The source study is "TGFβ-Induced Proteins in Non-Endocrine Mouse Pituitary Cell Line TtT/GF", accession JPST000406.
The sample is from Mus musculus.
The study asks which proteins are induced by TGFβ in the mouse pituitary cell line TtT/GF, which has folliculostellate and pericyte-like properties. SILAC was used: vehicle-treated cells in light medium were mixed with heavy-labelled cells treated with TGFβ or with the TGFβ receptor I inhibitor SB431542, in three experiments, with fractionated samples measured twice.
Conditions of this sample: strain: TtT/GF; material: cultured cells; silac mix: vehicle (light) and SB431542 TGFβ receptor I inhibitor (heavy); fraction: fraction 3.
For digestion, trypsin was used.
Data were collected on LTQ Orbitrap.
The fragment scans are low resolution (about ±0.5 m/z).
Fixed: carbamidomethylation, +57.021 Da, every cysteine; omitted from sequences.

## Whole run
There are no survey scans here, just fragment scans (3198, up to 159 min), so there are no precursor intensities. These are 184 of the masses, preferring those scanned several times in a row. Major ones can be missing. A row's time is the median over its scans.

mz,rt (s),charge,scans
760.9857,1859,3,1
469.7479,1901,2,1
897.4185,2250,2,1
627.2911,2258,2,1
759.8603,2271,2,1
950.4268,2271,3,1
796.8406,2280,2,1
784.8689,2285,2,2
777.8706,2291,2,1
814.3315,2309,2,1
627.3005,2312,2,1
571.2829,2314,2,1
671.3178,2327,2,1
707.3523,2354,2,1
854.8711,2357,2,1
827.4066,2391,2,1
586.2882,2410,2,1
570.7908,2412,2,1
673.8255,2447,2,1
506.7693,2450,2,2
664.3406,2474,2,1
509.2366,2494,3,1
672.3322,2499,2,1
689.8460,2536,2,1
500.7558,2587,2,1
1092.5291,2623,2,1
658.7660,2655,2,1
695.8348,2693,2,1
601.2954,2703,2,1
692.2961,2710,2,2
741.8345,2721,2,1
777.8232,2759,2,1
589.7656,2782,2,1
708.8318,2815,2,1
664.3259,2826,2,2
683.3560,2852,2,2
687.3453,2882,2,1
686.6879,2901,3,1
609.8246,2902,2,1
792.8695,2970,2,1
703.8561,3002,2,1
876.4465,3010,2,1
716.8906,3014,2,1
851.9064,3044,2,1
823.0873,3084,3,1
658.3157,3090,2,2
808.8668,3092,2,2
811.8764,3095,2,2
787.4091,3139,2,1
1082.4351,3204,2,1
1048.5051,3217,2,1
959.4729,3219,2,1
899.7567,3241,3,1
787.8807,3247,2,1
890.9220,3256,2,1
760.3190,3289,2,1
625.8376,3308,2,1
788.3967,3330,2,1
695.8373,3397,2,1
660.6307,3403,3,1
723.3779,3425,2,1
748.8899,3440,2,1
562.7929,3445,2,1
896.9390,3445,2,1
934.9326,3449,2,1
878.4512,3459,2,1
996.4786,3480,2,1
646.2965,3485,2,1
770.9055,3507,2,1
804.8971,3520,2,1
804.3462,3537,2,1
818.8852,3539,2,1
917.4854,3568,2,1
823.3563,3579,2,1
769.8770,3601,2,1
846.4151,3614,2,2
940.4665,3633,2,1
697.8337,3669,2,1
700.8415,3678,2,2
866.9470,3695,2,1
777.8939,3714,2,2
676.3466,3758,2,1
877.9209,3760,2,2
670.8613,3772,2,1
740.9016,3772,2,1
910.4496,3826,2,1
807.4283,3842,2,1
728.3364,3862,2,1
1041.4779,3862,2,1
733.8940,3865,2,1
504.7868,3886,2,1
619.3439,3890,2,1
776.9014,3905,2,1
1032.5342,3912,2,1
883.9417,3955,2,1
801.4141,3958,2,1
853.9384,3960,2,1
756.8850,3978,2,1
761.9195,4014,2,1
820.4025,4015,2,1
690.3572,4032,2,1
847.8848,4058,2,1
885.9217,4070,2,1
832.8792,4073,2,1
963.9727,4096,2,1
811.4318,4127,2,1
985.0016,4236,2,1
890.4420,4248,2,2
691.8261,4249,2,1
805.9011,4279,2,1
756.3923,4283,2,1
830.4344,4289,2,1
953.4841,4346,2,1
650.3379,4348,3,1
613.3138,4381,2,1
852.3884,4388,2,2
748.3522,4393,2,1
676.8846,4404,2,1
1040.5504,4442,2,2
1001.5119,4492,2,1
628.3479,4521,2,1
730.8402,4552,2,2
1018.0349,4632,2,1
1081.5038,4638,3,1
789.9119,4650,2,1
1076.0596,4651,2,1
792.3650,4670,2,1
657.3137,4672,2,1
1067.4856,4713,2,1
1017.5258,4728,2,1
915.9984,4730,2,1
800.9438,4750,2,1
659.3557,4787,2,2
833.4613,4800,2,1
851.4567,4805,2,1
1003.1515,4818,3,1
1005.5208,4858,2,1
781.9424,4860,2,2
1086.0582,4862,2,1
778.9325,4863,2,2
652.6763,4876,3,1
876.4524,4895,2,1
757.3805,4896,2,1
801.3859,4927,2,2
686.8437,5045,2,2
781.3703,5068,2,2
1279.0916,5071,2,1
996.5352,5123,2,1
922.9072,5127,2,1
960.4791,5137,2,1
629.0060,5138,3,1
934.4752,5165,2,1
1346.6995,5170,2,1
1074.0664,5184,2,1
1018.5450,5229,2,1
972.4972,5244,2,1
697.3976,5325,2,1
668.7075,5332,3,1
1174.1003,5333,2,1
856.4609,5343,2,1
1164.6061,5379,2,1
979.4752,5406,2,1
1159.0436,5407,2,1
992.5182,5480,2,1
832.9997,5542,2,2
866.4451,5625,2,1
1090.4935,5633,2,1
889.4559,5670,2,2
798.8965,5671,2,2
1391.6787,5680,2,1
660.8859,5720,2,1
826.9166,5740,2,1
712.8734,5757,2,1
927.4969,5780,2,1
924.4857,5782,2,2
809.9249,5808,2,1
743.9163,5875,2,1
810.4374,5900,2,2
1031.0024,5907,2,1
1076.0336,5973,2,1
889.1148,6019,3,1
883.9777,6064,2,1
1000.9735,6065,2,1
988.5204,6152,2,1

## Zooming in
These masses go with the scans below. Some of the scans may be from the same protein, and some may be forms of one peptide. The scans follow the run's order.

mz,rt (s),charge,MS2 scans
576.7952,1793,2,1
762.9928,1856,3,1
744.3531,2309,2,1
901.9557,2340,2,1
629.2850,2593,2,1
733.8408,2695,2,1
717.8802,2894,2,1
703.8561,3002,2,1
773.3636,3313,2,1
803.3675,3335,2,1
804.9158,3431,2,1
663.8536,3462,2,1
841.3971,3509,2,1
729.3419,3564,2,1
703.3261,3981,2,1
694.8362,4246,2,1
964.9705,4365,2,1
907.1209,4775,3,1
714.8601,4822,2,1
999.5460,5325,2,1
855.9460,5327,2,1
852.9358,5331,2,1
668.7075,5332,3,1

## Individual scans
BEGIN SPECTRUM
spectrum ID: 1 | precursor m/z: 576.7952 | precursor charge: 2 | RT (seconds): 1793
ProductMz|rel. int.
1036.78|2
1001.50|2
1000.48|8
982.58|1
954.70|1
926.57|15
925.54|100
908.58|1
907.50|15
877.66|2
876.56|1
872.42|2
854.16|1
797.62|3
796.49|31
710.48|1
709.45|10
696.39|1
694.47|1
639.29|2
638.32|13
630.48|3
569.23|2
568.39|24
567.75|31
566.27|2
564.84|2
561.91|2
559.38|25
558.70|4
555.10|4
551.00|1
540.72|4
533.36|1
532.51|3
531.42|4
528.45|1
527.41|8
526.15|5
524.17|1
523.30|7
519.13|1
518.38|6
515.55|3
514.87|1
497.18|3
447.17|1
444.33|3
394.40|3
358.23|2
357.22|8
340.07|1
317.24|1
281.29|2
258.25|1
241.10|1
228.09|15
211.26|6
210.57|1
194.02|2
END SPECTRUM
Peptide: VQESADELQK[Label:13C(6)] 99%
Source protein: ADP-ribosylation factor 5 (Arf5, P84084)
Fragment assignments: b2-NH3 = 211.26; b2 = 228.09; b3 = 357.22; b3 isotope = 358.23; y3 = 394.40; b4 = 444.33; b5-H2O = 497.18; b5 = 515.55; y9-H2O 2+ = 518.38; y4 = 523.30; y4 isotope = 524.17; y9 2+ = 527.41; prec-H2O 2+ = 567.75; b6 = 630.48; y5 = 638.32; y5 isotope = 639.29; y6 = 709.45; y6 isotope = 710.48; y7 = 796.49; y7 isotope = 797.62; y8-H2O = 907.50; y8 = 925.54; y8 isotope = 926.57; b9 = 1000.48; b9 isotope = 1001.50

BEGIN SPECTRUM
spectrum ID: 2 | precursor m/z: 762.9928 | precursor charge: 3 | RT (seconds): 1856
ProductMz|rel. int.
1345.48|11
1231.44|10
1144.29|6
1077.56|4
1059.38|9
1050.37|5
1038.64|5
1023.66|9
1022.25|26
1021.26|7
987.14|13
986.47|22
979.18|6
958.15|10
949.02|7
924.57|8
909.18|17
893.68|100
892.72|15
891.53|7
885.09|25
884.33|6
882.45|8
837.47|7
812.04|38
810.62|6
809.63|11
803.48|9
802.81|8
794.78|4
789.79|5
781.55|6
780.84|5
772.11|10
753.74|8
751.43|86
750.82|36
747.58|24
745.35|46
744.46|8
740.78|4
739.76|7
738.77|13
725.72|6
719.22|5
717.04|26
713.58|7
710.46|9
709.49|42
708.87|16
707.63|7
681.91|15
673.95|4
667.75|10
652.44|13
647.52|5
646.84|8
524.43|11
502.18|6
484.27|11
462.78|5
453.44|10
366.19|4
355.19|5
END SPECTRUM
Peptide: EDAGEYECHASNSQGQASAAAK[Label:13C(6)] 99%
Source protein: Insulin-like growth factor-binding protein 7 (Igfbp7, Q61581)
Fragment assignments: y4 = 366.19; y5 = 453.44; b5-H2O = 484.27; b5 = 502.18; y6 = 524.43; y7 = 652.44; y14 2+ = 667.75; y20 3+ = 681.91; y8 = 709.49; y8 isotope = 710.46; b13-H2O 2+ = 717.04; y15 2+ = 747.58; b14-H2O 2+ = 780.84; b14 2+ = 789.79; b15-H2O 2+ = 809.63; y16 2+ = 812.04; y9 = 837.47; b16 2+ = 882.45; y17 2+ = 893.68; b17-H2O 2+ = 909.18; y10 = 924.57; y18-H2O 2+ = 949.02; y18 2+ = 958.15; y19 2+ = 986.47; y20 2+ = 1022.25; b20-H2O 2+ = 1023.66; y11 = 1038.64; b11-H2O = 1231.44; b12-H2O = 1345.48

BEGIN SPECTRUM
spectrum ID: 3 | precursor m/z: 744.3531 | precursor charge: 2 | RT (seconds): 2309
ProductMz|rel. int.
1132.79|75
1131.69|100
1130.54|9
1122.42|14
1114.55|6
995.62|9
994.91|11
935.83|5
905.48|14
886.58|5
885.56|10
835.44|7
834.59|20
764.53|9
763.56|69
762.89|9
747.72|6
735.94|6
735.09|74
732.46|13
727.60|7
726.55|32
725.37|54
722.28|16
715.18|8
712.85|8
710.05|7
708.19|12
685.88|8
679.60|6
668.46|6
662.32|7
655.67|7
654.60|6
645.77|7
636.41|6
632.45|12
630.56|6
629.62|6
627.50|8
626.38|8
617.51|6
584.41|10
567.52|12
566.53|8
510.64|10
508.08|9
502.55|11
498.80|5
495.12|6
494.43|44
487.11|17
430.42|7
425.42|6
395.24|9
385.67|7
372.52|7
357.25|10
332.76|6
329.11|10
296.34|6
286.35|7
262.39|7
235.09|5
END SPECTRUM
Peptide: MPGAPEAAPGDGAGAGR[Label:13C(6)] 99%
Source protein: Rho-associated protein kinase 2 (Rock2, P70336)
Fragment assignments: b3 = 286.35; b4 = 357.25; y6 = 494.43; y13 2+ = 566.53; a7 = 626.38; b7-H2O = 636.41; b8 = 725.37; b8 isotope = 726.55; prec-H2O 2+ = 735.09; y9 = 763.56; y9 isotope = 764.53; y10 = 834.59; y10 isotope = 835.44; y11 = 905.48; y13-NH3 = 1114.55; b13 = 1122.42; y13 = 1131.69; y13 isotope = 1132.79

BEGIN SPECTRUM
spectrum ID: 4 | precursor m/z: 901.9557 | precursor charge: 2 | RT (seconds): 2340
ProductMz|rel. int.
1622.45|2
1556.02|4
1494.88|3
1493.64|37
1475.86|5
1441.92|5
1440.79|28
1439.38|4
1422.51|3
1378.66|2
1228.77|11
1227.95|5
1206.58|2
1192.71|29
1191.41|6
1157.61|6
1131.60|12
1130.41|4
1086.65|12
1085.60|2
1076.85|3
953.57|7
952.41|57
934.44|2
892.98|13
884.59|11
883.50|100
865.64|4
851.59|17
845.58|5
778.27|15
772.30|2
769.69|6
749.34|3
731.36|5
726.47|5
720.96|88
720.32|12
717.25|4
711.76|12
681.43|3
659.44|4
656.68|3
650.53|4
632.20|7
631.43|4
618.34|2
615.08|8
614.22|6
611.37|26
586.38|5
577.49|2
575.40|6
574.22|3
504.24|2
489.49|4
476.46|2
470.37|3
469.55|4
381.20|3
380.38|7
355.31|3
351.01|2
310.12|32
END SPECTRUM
Peptide: IK[Label:13C(6)]DPDAAK[Label:13C(6)]PEDWDER[Label:13C(6)] 99%
Source protein: Calreticulin (Calr, P14211)
Fragment assignments: y2 = 310.12; b5 = 575.40; y4 = 611.37; a6 = 618.34; y12 2+ = 720.96; y5 = 726.47; y13 2+ = 778.27; y14 2+ = 845.58; b8 = 851.59; prec-H2O 2+ = 892.98; y7-H2O = 934.44; y7 = 952.41; y7 isotope = 953.57; y8 = 1086.65; y9 = 1157.61; b11 = 1192.71; y10 = 1228.77; b12 = 1378.66; y12 = 1440.79; y12 isotope = 1441.92; b13-H2O = 1475.86; b13 = 1493.64

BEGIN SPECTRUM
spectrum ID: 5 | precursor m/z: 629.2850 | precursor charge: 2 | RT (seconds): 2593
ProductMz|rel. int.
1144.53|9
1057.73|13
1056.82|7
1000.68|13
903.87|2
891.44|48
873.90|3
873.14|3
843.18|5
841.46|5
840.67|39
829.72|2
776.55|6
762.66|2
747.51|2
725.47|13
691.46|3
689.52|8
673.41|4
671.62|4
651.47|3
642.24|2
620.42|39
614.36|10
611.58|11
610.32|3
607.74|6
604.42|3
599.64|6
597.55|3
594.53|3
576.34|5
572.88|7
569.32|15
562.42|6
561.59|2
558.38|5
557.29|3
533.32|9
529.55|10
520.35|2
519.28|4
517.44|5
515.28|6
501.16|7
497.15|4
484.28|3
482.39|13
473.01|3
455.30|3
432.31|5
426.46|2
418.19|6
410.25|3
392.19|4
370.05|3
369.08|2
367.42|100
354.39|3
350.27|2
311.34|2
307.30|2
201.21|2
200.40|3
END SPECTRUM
Peptide: LSGCDVGSDWR[Label:13C(6)] 99%
Source protein: H-2 class I histocompatibility antigen, D-K alpha chain (H2-D1, P14426)
Fragment assignments: y2-NH3 = 350.27; y2 = 367.42; b4 = 418.19; y3 = 482.39; b5-H2O = 515.28; y9 2+ = 529.55; b5 = 533.32; y4 = 569.32; a6 = 604.42; b6-H2O = 614.36; prec-H2O 2+ = 620.42; b7 = 689.52; y6 = 725.47; b8 = 776.55; y7 = 840.67; b9 = 891.44; y8 = 1000.68; y9 = 1057.73; y10 = 1144.53

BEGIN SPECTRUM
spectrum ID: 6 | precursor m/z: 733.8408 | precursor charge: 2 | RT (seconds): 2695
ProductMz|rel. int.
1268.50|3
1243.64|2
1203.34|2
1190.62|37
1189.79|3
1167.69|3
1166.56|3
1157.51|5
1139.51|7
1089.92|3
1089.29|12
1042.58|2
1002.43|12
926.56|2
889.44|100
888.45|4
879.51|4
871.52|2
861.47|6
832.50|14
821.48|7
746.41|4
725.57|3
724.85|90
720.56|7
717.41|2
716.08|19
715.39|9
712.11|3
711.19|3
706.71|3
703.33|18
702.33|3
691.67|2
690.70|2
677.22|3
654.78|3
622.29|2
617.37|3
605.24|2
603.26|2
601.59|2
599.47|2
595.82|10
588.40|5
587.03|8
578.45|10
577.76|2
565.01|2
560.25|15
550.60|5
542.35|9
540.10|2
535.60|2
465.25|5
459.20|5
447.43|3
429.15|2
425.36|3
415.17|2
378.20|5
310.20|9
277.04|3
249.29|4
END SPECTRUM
Peptide: IYTSIGEDYDER[Label:13C(6)] 99%
Source protein: Prohibitin 1 (Phb1, P67778)
Fragment assignments: a2 = 249.29; b2 = 277.04; y2 = 310.20; b3 = 378.20; y3 = 425.36; b4 = 465.25; b5-H2O = 560.25; b5 = 578.45; y10-H2O 2+ = 587.03; y4 = 588.40; y10 2+ = 595.82; b6-H2O = 617.37; y5 = 703.33; prec-H2O 2+ = 724.85; b7-H2O = 746.41; y6 = 832.50; b8-H2O = 861.47; b8 = 879.51; y7 = 889.44; y8 = 1002.43; b9 = 1042.58; b10-H2O = 1139.51; b10 = 1157.51; y10 = 1190.62; b11-H2O = 1268.50

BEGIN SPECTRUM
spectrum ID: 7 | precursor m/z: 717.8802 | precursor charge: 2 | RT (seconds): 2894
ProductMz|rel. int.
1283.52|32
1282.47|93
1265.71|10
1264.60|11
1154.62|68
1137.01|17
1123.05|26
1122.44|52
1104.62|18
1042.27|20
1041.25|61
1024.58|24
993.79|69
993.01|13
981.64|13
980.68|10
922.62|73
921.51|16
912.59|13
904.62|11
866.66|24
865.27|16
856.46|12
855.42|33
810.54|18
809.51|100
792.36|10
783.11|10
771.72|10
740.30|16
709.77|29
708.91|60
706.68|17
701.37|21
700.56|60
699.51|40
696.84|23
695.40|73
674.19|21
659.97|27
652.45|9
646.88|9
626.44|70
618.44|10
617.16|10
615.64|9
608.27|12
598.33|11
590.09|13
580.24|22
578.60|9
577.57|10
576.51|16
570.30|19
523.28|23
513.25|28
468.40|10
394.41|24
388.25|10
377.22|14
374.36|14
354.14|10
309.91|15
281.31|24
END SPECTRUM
Peptide: GAAIEALNDGELQK[Label:13C(6)] 99%
Source protein: Hsc70-interacting protein (St13, Q99L47)
Fragment assignments: y2 = 281.31; y3-NH3 = 377.22; y3 = 394.41; b6 = 513.25; y4 = 523.28; y5 = 580.24; b7-H2O = 608.27; y11 2+ = 618.44; b7 = 626.44; y6 = 695.40; prec-H2O 2+ = 708.91; b8 = 740.30; y7 = 809.51; y7 isotope = 810.54; b9 = 855.42; b9 isotope = 856.46; y8-H2O = 904.62; b10 = 912.59; y8 = 922.62; y9 = 993.79; b11-NH3 = 1024.58; y10-H2O = 1104.62; y10 = 1122.44; b12 = 1154.62; b13-H2O = 1264.60; b13-H2O isotope = 1265.71; b13 = 1282.47; b13 isotope = 1283.52

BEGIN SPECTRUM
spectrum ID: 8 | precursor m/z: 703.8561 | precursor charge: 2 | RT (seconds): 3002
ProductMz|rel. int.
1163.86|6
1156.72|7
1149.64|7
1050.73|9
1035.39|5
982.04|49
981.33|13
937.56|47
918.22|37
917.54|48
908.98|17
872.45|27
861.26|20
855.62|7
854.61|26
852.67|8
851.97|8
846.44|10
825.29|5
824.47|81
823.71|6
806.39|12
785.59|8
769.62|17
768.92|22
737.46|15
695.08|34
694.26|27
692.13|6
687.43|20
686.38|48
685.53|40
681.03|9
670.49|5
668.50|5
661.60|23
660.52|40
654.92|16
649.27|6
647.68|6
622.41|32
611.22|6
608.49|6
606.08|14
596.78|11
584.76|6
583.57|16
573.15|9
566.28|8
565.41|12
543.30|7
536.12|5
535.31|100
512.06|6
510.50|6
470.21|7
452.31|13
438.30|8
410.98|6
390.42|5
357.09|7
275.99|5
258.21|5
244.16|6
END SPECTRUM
Peptide: ENLLLSDSPPCR[Label:13C(6)] 99%
Source protein: Rho-associated protein kinase 2 (Rock2, P70336)
Fragment assignments: b2 = 244.16; y3 = 438.30; b4-H2O = 452.31; b4 = 470.21; y4 = 535.31; y4 isotope = 536.12; b5-H2O = 565.41; b5 = 583.57; b5 isotope = 584.76; y5 = 622.41; b6 = 670.49; prec-H2O 2+ = 695.08; y6 = 737.46; b7 = 785.59; y7-H2O = 806.39; y7 = 824.47; y7 isotope = 825.29; b8-H2O = 854.61; b8 = 872.45; y8 = 937.56; y9 = 1050.73

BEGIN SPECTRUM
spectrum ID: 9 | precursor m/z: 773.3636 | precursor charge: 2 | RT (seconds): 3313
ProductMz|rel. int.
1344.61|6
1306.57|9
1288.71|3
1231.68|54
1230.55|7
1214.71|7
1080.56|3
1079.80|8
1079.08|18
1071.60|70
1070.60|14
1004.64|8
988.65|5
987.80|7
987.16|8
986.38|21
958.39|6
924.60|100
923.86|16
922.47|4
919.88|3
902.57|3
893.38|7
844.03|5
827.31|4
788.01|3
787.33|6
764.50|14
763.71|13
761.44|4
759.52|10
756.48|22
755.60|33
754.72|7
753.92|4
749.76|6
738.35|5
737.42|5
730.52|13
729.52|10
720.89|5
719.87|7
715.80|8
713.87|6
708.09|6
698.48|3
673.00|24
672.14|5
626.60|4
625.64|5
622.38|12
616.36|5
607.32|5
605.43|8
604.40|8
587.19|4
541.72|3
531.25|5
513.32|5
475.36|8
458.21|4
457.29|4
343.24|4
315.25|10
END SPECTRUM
Peptide: NSLCFPEDTEISK[Label:13C(6)] 99%
Source protein: Rho-associated protein kinase 2 (Rock2, P70336)
Fragment assignments: b3 = 315.25; b4-H2O = 457.29; b4 = 475.36; b5-H2O = 604.40; y10 2+ = 616.36; b5 = 622.38; y11 2+ = 673.00; y6 = 698.48; prec-H2O 2+ = 764.50; y8 = 924.60; y9 = 1071.60; y10-NH3 = 1214.71; y10 = 1231.68; b11-H2O = 1288.71; b11 = 1306.57

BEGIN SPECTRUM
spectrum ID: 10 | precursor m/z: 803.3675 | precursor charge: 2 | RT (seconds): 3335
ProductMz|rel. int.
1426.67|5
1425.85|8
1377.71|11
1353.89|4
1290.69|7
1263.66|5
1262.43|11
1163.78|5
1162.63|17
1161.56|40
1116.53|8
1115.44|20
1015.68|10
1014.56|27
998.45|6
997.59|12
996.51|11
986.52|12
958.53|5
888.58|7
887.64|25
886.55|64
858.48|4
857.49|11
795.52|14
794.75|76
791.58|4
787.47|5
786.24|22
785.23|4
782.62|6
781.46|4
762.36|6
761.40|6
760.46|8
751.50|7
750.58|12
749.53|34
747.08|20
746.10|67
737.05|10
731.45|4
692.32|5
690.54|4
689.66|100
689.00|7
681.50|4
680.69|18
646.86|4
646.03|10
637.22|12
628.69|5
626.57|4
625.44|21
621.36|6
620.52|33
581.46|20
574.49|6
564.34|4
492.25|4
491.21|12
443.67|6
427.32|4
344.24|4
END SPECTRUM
Peptide: DISEFQHEEFYR[Label:13C(6)] 99%
Source protein: Heat shock protein 75 kDa, mitochondrial (Trap1, Q9CQN1)
Fragment assignments: y2 = 344.24; b4-H2O = 427.32; y3 = 491.21; y3 isotope = 492.25; a5 = 564.34; b5-H2O = 574.49; y8 2+ = 581.46; y4 = 620.52; y4 isotope = 621.36; y9 2+ = 646.03; y10 2+ = 689.66; a6 = 692.32; y5-H2O = 731.45; y11-H2O 2+ = 737.05; y11 2+ = 746.10; y5 = 749.53; y5 isotope = 750.58; prec-H2O 2+ = 794.75; b7 = 857.49; b7 isotope = 858.48; y6 = 886.55; y6 isotope = 887.64; a8 = 958.53; b8 = 986.52; y7-H2O = 996.51; y7-NH3 = 997.59; y7-NH3 isotope = 998.45; y7 = 1014.56; y7 isotope = 1015.68; b9 = 1115.44; b9 isotope = 1116.53; y8 = 1161.56; y8 isotope = 1162.63; b10 = 1262.43; y9 = 1290.69; y10 = 1377.71; b11 = 1425.85; b11 isotope = 1426.67

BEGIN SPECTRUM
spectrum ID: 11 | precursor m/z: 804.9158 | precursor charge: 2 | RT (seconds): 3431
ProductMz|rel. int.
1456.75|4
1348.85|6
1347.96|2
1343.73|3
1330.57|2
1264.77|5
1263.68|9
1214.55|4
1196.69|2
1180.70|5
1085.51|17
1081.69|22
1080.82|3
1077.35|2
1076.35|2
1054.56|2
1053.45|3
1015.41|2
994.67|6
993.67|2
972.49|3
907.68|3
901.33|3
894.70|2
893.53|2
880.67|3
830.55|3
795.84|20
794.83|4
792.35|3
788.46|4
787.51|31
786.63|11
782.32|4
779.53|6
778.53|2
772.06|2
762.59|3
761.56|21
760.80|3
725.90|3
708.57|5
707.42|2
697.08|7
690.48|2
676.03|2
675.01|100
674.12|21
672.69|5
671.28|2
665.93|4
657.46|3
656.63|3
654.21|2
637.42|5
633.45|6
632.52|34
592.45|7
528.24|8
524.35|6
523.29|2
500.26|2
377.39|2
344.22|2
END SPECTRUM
Peptide: MEPAVSSQAAIEELK[Label:13C(6)] 99%
Source protein: SH3 domain-containing kinase-binding protein 1 (Sh3kbp1, Q8R550)
Fragment assignments: y4 = 524.35; b5 = 528.24; y5 = 637.42; y13 2+ = 675.01; y6 = 708.57; y7-H2O = 761.56; y7 = 779.53; prec-H2O 2+ = 795.84; b8 = 830.55; b9 = 901.33; y8 = 907.68; b10 = 972.49; y9 = 994.67; y10 = 1081.69; b11 = 1085.51; y11 = 1180.70; b12 = 1214.55; b13 = 1343.73; y13 = 1348.85; b14 = 1456.75

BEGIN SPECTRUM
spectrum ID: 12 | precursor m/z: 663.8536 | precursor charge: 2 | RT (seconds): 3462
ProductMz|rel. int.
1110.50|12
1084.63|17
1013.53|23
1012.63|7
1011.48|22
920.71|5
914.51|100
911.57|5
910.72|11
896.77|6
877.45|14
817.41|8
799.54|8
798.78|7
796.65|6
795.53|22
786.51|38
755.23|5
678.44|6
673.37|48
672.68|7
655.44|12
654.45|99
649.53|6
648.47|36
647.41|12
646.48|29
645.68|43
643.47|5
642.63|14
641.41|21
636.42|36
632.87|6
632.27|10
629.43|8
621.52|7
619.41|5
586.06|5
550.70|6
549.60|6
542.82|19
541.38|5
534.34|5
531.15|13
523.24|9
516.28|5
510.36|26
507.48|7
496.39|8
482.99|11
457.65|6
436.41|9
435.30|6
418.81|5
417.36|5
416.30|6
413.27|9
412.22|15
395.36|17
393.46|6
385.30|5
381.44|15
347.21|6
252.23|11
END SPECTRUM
Peptide: ELAVQIYEEAR[Label:13C(6)] 99%
Source protein: Putative ATP-dependent RNA helicase Pl10 (D1Pas1, P16381) (or a close relative)
Fragment assignments: y2 = 252.23; y3 = 381.44; a4 = 385.30; b4-H2O = 395.36; b4 = 413.27; y8 2+ = 507.48; y4 = 510.36; b5-H2O = 523.24; b5 = 541.38; y9 2+ = 542.82; b6-H2O = 636.42; b6 = 654.45; b6 isotope = 655.44; y5 = 673.37; y6 = 786.51; b7-H2O = 799.54; b7 = 817.41; y7 = 914.51; y8 = 1013.53; y9 = 1084.63

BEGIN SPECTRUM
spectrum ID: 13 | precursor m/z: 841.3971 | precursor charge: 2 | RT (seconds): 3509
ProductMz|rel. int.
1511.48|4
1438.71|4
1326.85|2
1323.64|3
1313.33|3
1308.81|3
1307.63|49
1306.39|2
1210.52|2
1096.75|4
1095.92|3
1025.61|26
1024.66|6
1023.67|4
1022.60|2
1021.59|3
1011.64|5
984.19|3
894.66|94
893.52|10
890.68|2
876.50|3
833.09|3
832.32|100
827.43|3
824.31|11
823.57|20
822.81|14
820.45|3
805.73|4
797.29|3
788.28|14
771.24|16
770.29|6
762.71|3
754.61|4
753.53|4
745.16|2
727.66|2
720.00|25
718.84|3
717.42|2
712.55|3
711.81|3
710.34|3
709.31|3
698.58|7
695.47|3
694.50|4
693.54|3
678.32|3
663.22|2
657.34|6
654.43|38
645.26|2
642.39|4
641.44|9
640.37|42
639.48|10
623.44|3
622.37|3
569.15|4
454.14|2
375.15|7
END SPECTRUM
Peptide: QDMPNAMPVSELTDK[Label:13C(6)] 99%
Source protein: ADP-ribosylation factor 5 (Arf5, P84084)
Fragment assignments: b3 = 375.15; b4-H2O = 454.14; b5-NH3 = 569.15; b6-H2O = 639.48; b6-NH3 = 640.37; b6-NH3 isotope = 641.44; y12 2+ = 654.43; b6 = 657.34; y6 = 698.58; y13 2+ = 720.00; b7-H2O = 770.29; b7-NH3 = 771.24; b7 = 788.28; prec-H2O 2+ = 832.32; y8-H2O = 876.50; y8 = 894.66; y9 = 1025.61; y10 = 1096.75; y11 = 1210.52; y12 = 1307.63; y12 isotope = 1308.81; y13 = 1438.71

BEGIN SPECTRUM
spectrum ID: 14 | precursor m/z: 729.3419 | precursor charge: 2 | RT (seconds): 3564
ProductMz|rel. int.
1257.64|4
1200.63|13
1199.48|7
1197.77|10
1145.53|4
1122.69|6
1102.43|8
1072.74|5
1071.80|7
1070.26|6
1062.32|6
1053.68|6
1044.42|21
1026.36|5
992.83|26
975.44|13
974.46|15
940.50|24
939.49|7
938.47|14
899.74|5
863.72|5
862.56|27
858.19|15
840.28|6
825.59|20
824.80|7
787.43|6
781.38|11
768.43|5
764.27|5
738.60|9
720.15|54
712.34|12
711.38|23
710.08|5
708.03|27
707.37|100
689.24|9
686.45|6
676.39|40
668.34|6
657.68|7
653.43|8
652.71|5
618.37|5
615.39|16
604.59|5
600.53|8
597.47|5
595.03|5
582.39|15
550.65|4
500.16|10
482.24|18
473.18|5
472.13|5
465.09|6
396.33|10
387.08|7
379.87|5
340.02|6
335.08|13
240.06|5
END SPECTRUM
Peptide: EQFLDGDAWTNR[Label:13C(6)] 99%
Source protein: Calreticulin (Calr, P14211)
Fragment assignments: y3 = 396.33; y4 = 582.39; b5-H2O = 615.39; y5 = 653.43; prec-H2O 2+ = 720.15; y6 = 768.43; b7-H2O = 787.43; y7 = 825.59; y8 = 940.50; b9-H2O = 1044.42; y9 = 1053.68; b10-H2O = 1145.53; y10 = 1200.63

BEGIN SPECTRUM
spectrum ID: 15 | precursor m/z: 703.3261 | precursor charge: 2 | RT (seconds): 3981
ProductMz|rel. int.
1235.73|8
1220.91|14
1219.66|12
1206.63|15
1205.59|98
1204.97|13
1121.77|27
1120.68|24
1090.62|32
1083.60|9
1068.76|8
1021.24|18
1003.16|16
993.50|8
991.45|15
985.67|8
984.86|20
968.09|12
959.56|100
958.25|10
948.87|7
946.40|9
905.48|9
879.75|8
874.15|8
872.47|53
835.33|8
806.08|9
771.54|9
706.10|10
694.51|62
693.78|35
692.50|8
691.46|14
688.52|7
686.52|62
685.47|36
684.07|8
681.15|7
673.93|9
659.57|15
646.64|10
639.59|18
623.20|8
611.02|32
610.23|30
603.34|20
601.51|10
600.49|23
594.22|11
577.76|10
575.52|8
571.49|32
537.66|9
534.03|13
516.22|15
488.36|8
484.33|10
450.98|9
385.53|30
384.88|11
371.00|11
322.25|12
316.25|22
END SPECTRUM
Peptide: SIDMSWDSVTMK[Label:13C(6)] 99%
Source protein: Poly(U)-binding-splicing factor PUF60 (Puf60, Q3UEB3)
Fragment assignments: b3 = 316.25; y3 = 385.53; y4 = 484.33; b5-H2O = 516.22; y5 = 571.49; y10 2+ = 603.34; y6 = 686.52; prec-H2O 2+ = 694.51; b7 = 835.33; y7 = 872.47; y8 = 959.56; y9 = 1090.62; y10 = 1205.59; y10 isotope = 1206.63; b11-H2O = 1235.73

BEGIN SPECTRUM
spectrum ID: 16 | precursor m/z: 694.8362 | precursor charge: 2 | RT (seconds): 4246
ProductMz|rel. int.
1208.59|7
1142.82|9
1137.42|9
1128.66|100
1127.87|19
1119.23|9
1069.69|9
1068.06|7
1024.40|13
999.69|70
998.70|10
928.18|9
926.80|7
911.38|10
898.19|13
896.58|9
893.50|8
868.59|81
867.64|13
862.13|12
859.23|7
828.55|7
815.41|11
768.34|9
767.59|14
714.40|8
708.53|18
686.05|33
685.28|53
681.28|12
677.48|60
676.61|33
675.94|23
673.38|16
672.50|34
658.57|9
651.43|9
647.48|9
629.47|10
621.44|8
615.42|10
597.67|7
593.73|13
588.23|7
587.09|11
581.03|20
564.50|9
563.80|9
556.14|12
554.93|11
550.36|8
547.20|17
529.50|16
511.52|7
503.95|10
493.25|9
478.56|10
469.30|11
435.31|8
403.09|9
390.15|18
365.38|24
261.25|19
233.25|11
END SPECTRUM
Peptide: FLEMCDDLLAR[Label:13C(6)] 99%
Source protein: Heat shock 70 kDa protein 4 (Hspa4, Q61316)
Fragment assignments: a2 = 233.25; b2 = 261.25; y3 = 365.38; y4 = 478.56; y10 2+ = 621.44; b5 = 681.28; y6 = 708.53; y7 = 868.59; b7-H2O = 893.50; b7 = 911.38; y8 = 999.69; b8 = 1024.40; y9 = 1128.66; b10 = 1208.59

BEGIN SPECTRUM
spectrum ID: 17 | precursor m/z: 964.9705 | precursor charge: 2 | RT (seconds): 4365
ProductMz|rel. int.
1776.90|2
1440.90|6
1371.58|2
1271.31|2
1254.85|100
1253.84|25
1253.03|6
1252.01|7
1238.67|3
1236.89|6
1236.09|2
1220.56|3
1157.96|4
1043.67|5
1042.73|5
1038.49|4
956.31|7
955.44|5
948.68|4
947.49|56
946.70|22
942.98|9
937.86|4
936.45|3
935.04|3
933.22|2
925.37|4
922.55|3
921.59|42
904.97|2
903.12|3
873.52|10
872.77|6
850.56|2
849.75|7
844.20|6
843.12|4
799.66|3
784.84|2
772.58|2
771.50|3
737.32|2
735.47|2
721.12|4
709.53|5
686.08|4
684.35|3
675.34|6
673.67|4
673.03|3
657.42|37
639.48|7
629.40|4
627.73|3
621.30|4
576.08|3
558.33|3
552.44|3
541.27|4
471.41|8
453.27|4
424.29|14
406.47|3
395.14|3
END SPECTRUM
Peptide: ETGSGGWPNGLTVDYLEK[Label:13C(6)] 99%
Source protein: Prolow-density lipoprotein receptor-related protein 1 (Lrp1, Q91ZX7)
Fragment assignments: y3 = 395.14; b6-H2O = 471.41; y4-NH3 = 541.27; y4 = 558.33; b7-H2O = 657.42; b7 = 675.34; y12 2+ = 721.12; y7 = 873.52; b10-H2O = 925.37; b11-H2O = 1038.49; y9 = 1043.67; b13-H2O = 1238.67; y11 = 1254.85; b14 = 1371.58; y12 = 1440.90; b17 = 1776.90

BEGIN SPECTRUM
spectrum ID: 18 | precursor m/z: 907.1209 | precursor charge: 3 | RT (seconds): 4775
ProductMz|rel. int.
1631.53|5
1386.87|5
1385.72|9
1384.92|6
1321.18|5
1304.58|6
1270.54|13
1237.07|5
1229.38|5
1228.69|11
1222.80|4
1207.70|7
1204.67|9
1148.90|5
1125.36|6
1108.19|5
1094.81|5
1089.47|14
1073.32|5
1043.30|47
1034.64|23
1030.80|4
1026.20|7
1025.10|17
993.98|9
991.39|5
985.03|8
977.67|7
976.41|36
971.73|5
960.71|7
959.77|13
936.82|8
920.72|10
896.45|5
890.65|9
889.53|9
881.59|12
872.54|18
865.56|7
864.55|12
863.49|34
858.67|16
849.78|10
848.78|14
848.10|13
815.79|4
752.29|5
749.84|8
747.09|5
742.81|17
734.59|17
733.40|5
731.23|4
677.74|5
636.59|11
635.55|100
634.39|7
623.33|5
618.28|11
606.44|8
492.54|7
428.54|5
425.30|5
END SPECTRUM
Peptide: EK[Label:13C(6)]PYFPIPEDCTFIQNVPLEDR[Label:13C(6)] 99%
Source protein: Heterogeneous nuclear ribonucleoprotein U (Hnrnpu, Q8VEK3)
Fragment assignments: y3 = 425.30; y5 = 635.55; y5 isotope = 636.59; b12-H2O 2+ = 733.40; y6 = 734.59; b12 2+ = 742.81; y12 2+ = 749.84; y7 = 848.78; b7-H2O or b14-H2O 2+ = 863.49; b14 2+ = 872.54; b7 = 881.59; b15 2+ = 936.82; y8 or y16 2+ = 976.41; y17 2+ = 1025.10; b17 2+ = 1043.30; b10-H2O = 1204.67; b10 = 1222.80; y20 2+ = 1228.69; b21 2+ = 1270.54

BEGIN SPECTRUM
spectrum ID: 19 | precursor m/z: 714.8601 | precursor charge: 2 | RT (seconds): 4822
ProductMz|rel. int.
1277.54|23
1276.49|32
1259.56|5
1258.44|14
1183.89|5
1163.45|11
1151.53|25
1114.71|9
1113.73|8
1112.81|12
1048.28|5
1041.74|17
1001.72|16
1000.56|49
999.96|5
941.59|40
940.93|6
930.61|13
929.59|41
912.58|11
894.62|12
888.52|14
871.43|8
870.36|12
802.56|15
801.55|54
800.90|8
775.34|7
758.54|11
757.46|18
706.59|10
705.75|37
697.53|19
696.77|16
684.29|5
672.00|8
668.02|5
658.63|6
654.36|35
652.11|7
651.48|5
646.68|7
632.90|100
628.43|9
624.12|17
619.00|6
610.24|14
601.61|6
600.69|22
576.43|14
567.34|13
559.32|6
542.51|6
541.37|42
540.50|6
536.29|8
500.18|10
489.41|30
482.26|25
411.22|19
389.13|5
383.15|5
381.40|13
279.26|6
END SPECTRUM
Peptide: EGEIAQFLCDIK[Label:13C(6)] 99%
Source protein: AH receptor-interacting protein (Aip, O08915)
Fragment assignments: y3 = 381.40; b4-H2O = 411.22; b5-H2O = 482.26; b5 = 500.18; y4 = 541.37; y4 isotope = 542.51; b6 = 628.43; y5 = 654.36; prec-H2O 2+ = 705.75; b7-H2O = 757.46; b7-H2O isotope = 758.54; b7 = 775.34; y6 = 801.55; y6 isotope = 802.56; b8 = 888.52; y7-NH3 = 912.58; y7 = 929.59; y7 isotope = 930.61; y8 = 1000.56; y8 isotope = 1001.72; b10 = 1163.45

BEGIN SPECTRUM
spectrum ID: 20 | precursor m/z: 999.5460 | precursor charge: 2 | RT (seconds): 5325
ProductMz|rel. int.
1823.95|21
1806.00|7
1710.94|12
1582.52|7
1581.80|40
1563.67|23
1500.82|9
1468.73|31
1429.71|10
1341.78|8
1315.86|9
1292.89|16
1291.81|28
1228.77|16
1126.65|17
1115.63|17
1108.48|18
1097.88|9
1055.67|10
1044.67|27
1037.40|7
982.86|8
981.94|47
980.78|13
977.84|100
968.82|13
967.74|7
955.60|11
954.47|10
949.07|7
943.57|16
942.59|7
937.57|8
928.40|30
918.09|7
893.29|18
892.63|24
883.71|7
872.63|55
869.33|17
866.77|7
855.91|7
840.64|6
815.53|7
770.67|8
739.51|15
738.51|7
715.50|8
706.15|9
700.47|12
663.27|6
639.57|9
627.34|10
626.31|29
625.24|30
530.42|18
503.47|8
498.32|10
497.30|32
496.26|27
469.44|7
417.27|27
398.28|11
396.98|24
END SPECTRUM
Peptide: AAELIANSLATAGDGLIELR 99%
Source protein: Prohibitin 1 (Phb1, P67778)
Fragment assignments: y3 = 417.27; y4 = 530.42; y6 = 700.47; y14 2+ = 715.50; b8 = 770.67; y7 = 815.53; y8 = 872.63; b9 = 883.71; y18 2+ = 928.40; b10-NH3 = 937.57; y9 = 943.57; b10 = 954.47; b11-H2O = 1037.40; y10 = 1044.67; b11 = 1055.67; b12-H2O = 1108.48; y11 = 1115.63; b12 = 1126.65; y12 = 1228.77; y13 = 1315.86; y14 = 1429.71; b16 = 1468.73; y15 = 1500.82; b17 = 1581.80; b18 = 1710.94; b19-H2O = 1806.00; b19 = 1823.95

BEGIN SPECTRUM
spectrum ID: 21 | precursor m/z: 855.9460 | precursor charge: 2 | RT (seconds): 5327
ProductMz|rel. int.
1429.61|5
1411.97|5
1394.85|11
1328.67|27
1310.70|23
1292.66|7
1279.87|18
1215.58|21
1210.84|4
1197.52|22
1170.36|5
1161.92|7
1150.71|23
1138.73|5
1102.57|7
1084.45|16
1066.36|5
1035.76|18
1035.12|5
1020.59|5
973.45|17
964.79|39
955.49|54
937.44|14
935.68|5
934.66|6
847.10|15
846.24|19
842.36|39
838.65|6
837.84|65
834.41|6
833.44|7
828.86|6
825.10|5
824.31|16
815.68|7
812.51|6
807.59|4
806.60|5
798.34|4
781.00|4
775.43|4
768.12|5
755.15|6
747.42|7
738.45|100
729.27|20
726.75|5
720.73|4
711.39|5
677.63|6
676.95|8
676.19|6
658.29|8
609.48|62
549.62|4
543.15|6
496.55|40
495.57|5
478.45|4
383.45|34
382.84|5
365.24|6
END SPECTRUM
Peptide: GTGTDEDALIEILTTR[Label:13C(6)] 99%
Source protein: Annexin A3 (Anxa3, O35639)
Fragment assignments: y3-H2O = 365.24; y3 = 383.45; y4-H2O = 478.45; y4 = 496.55; b6-H2O = 543.15; y5 = 609.48; b7-H2O = 658.29; b7 = 676.19; b8-H2O = 729.27; y6 = 738.45; b8 = 747.42; b9-H2O = 842.36; b10-H2O = 955.49; y8 = 964.79; b10 = 973.45; y9 = 1035.76; b11-H2O = 1084.45; b11 = 1102.57; y10 = 1150.71; b12-H2O = 1197.52; b12 = 1215.58; y11 = 1279.87; b13-H2O = 1310.70; b13 = 1328.67; y12 = 1394.85; b14 = 1429.61

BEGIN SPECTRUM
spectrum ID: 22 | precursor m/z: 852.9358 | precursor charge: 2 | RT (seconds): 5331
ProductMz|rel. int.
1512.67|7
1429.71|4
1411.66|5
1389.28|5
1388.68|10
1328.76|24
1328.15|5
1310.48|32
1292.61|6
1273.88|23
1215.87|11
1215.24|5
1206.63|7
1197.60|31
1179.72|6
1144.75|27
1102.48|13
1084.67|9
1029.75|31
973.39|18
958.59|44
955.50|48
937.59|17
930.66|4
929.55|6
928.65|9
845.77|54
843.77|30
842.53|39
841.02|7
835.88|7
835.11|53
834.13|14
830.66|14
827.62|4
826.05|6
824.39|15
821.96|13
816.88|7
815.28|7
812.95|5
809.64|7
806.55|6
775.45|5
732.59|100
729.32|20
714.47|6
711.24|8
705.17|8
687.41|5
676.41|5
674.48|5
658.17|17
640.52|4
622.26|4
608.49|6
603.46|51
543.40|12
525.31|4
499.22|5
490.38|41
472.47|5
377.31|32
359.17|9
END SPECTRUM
Against scan 21, this peptide measures about 6.02 Da lighter. The peaks in common include that scan's b7, b11, b13 and b14. Shifted by that mass: scan 21's y3 to 377.31, y4 to 490.38, y5 to 603.46, y6 to 732.59, y8 to 958.59.
Peptide: GTGTDEDALIEILTTR 99%
Source protein: Annexin A3 (Anxa3, O35639)
Fragment assignments: y3 = 377.31; y4-H2O = 472.47; y4 = 490.38; b6-H2O = 543.40; y5 = 603.46; b7-H2O = 658.17; b7 = 676.41; y6-H2O = 714.47; b8-H2O = 729.32; y6 = 732.59; y15 2+ = 824.39; y7-H2O = 827.62; b9-H2O = 842.53; y7 = 845.77; b10-H2O = 955.50; y8 = 958.59; y9 = 1029.75; b11-H2O = 1084.67; b11 = 1102.48; y10 = 1144.75; b12-H2O = 1197.60; y11 = 1273.88; b13 = 1328.76; y12 = 1388.68; b14-H2O = 1411.66; b14 = 1429.71

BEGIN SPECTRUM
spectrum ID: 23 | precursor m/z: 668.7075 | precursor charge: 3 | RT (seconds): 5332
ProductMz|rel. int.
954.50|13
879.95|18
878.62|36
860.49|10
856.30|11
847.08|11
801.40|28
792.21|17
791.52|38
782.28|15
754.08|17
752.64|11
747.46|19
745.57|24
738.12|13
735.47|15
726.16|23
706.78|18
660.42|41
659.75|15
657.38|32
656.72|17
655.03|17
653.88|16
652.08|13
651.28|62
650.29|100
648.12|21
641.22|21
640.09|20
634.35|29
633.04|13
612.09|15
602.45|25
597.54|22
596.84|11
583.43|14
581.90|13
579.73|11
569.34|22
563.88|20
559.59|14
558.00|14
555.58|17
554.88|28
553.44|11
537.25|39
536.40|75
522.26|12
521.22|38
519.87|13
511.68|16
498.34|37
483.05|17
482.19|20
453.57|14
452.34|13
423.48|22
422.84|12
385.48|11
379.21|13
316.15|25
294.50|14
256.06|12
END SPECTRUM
Relative to scan 20, the neutral mass is about 6.02 Da heavier. Recurring here: that scan's b10. Shifted by that mass: scan 20's y4 to 536.40, y8 to 878.62.
Peptide: AAELIANSLATAGDGLIELR[Label:13C(6)] 90%
Source protein: Prohibitin 1 (Phb1, P67778)
Fragment assignments: b5 = 498.34; y4 = 536.40; b12 2+ = 563.88; b6 = 569.34; b14 2+ = 650.29; y15 2+ = 754.08; b17 2+ = 791.52; y8-H2O = 860.49; y8 = 878.62; b10 = 954.50

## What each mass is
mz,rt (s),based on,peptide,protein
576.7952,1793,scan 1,VQESADELQK[Label:13C(6)],Arf5
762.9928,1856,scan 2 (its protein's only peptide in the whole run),EDAGEYECHASNSQGQASAAAK[Label:13C(6)],Igfbp7 (rests on one peptide)
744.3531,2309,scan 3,MPGAPEAAPGDGAGAGR[Label:13C(6)],Rock2
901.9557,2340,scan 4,IK[Label:13C(6)]DPDAAK[Label:13C(6)]PEDWDER[Label:13C(6)],Calr
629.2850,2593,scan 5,LSGCDVGSDWR[Label:13C(6)],H2-D1
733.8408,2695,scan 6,IYTSIGEDYDER[Label:13C(6)],Phb1
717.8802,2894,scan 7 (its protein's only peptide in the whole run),GAAIEALNDGELQK[Label:13C(6)],St13 (rests on one peptide)
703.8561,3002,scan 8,ENLLLSDSPPCR[Label:13C(6)],Rock2
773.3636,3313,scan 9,NSLCFPEDTEISK[Label:13C(6)],Rock2
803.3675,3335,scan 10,DISEFQHEEFYR[Label:13C(6)],Trap1
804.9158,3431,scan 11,MEPAVSSQAAIEELK[Label:13C(6)],Sh3kbp1
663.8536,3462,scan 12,ELAVQIYEEAR[Label:13C(6)],D1Pas1 (or a close relative)
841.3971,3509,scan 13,QDMPNAMPVSELTDK[Label:13C(6)],Arf5
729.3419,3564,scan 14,EQFLDGDAWTNR[Label:13C(6)],Calr
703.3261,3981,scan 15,SIDMSWDSVTMK[Label:13C(6)],Puf60
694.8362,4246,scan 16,FLEMCDDLLAR[Label:13C(6)],Hspa4
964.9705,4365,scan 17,ETGSGGWPNGLTVDYLEK[Label:13C(6)],Lrp1
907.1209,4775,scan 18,EK[Label:13C(6)]PYFPIPEDCTFIQNVPLEDR[Label:13C(6)],Hnrnpu
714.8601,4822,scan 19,EGEIAQFLCDIK[Label:13C(6)],Aip
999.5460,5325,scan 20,AAELIANSLATAGDGLIELR,Phb1
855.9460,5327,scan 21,GTGTDEDALIEILTTR[Label:13C(6)],Anxa3
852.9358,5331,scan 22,GTGTDEDALIEILTTR,Anxa3
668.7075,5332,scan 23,AAELIANSLATAGDGLIELR[Label:13C(6)],Phb1

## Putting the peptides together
- Scans 1 and 13: 2 peptides of ADP-ribosylation factor 5 (Arf5, P84084). These scans cover residues 100-109 and 128-142 of its 180 residues.
- Scans 3, 8 and 9: 3 peptides of Rho-associated protein kinase 2 (Rock2, P70336). These scans cover residues 10-26, 311-323 and 418-429 of its 1388 residues.
- Scans 4 and 14: 2 peptides of Calreticulin (Calr, P14211). These scans cover residues 25-36 and 208-222 of its 416 residues.
- Scans 6, 20 and 23: 2 peptides of Prohibitin 1 (Phb1, P67778). These scans cover residues 106-117 and 220-239 of its 272 residues.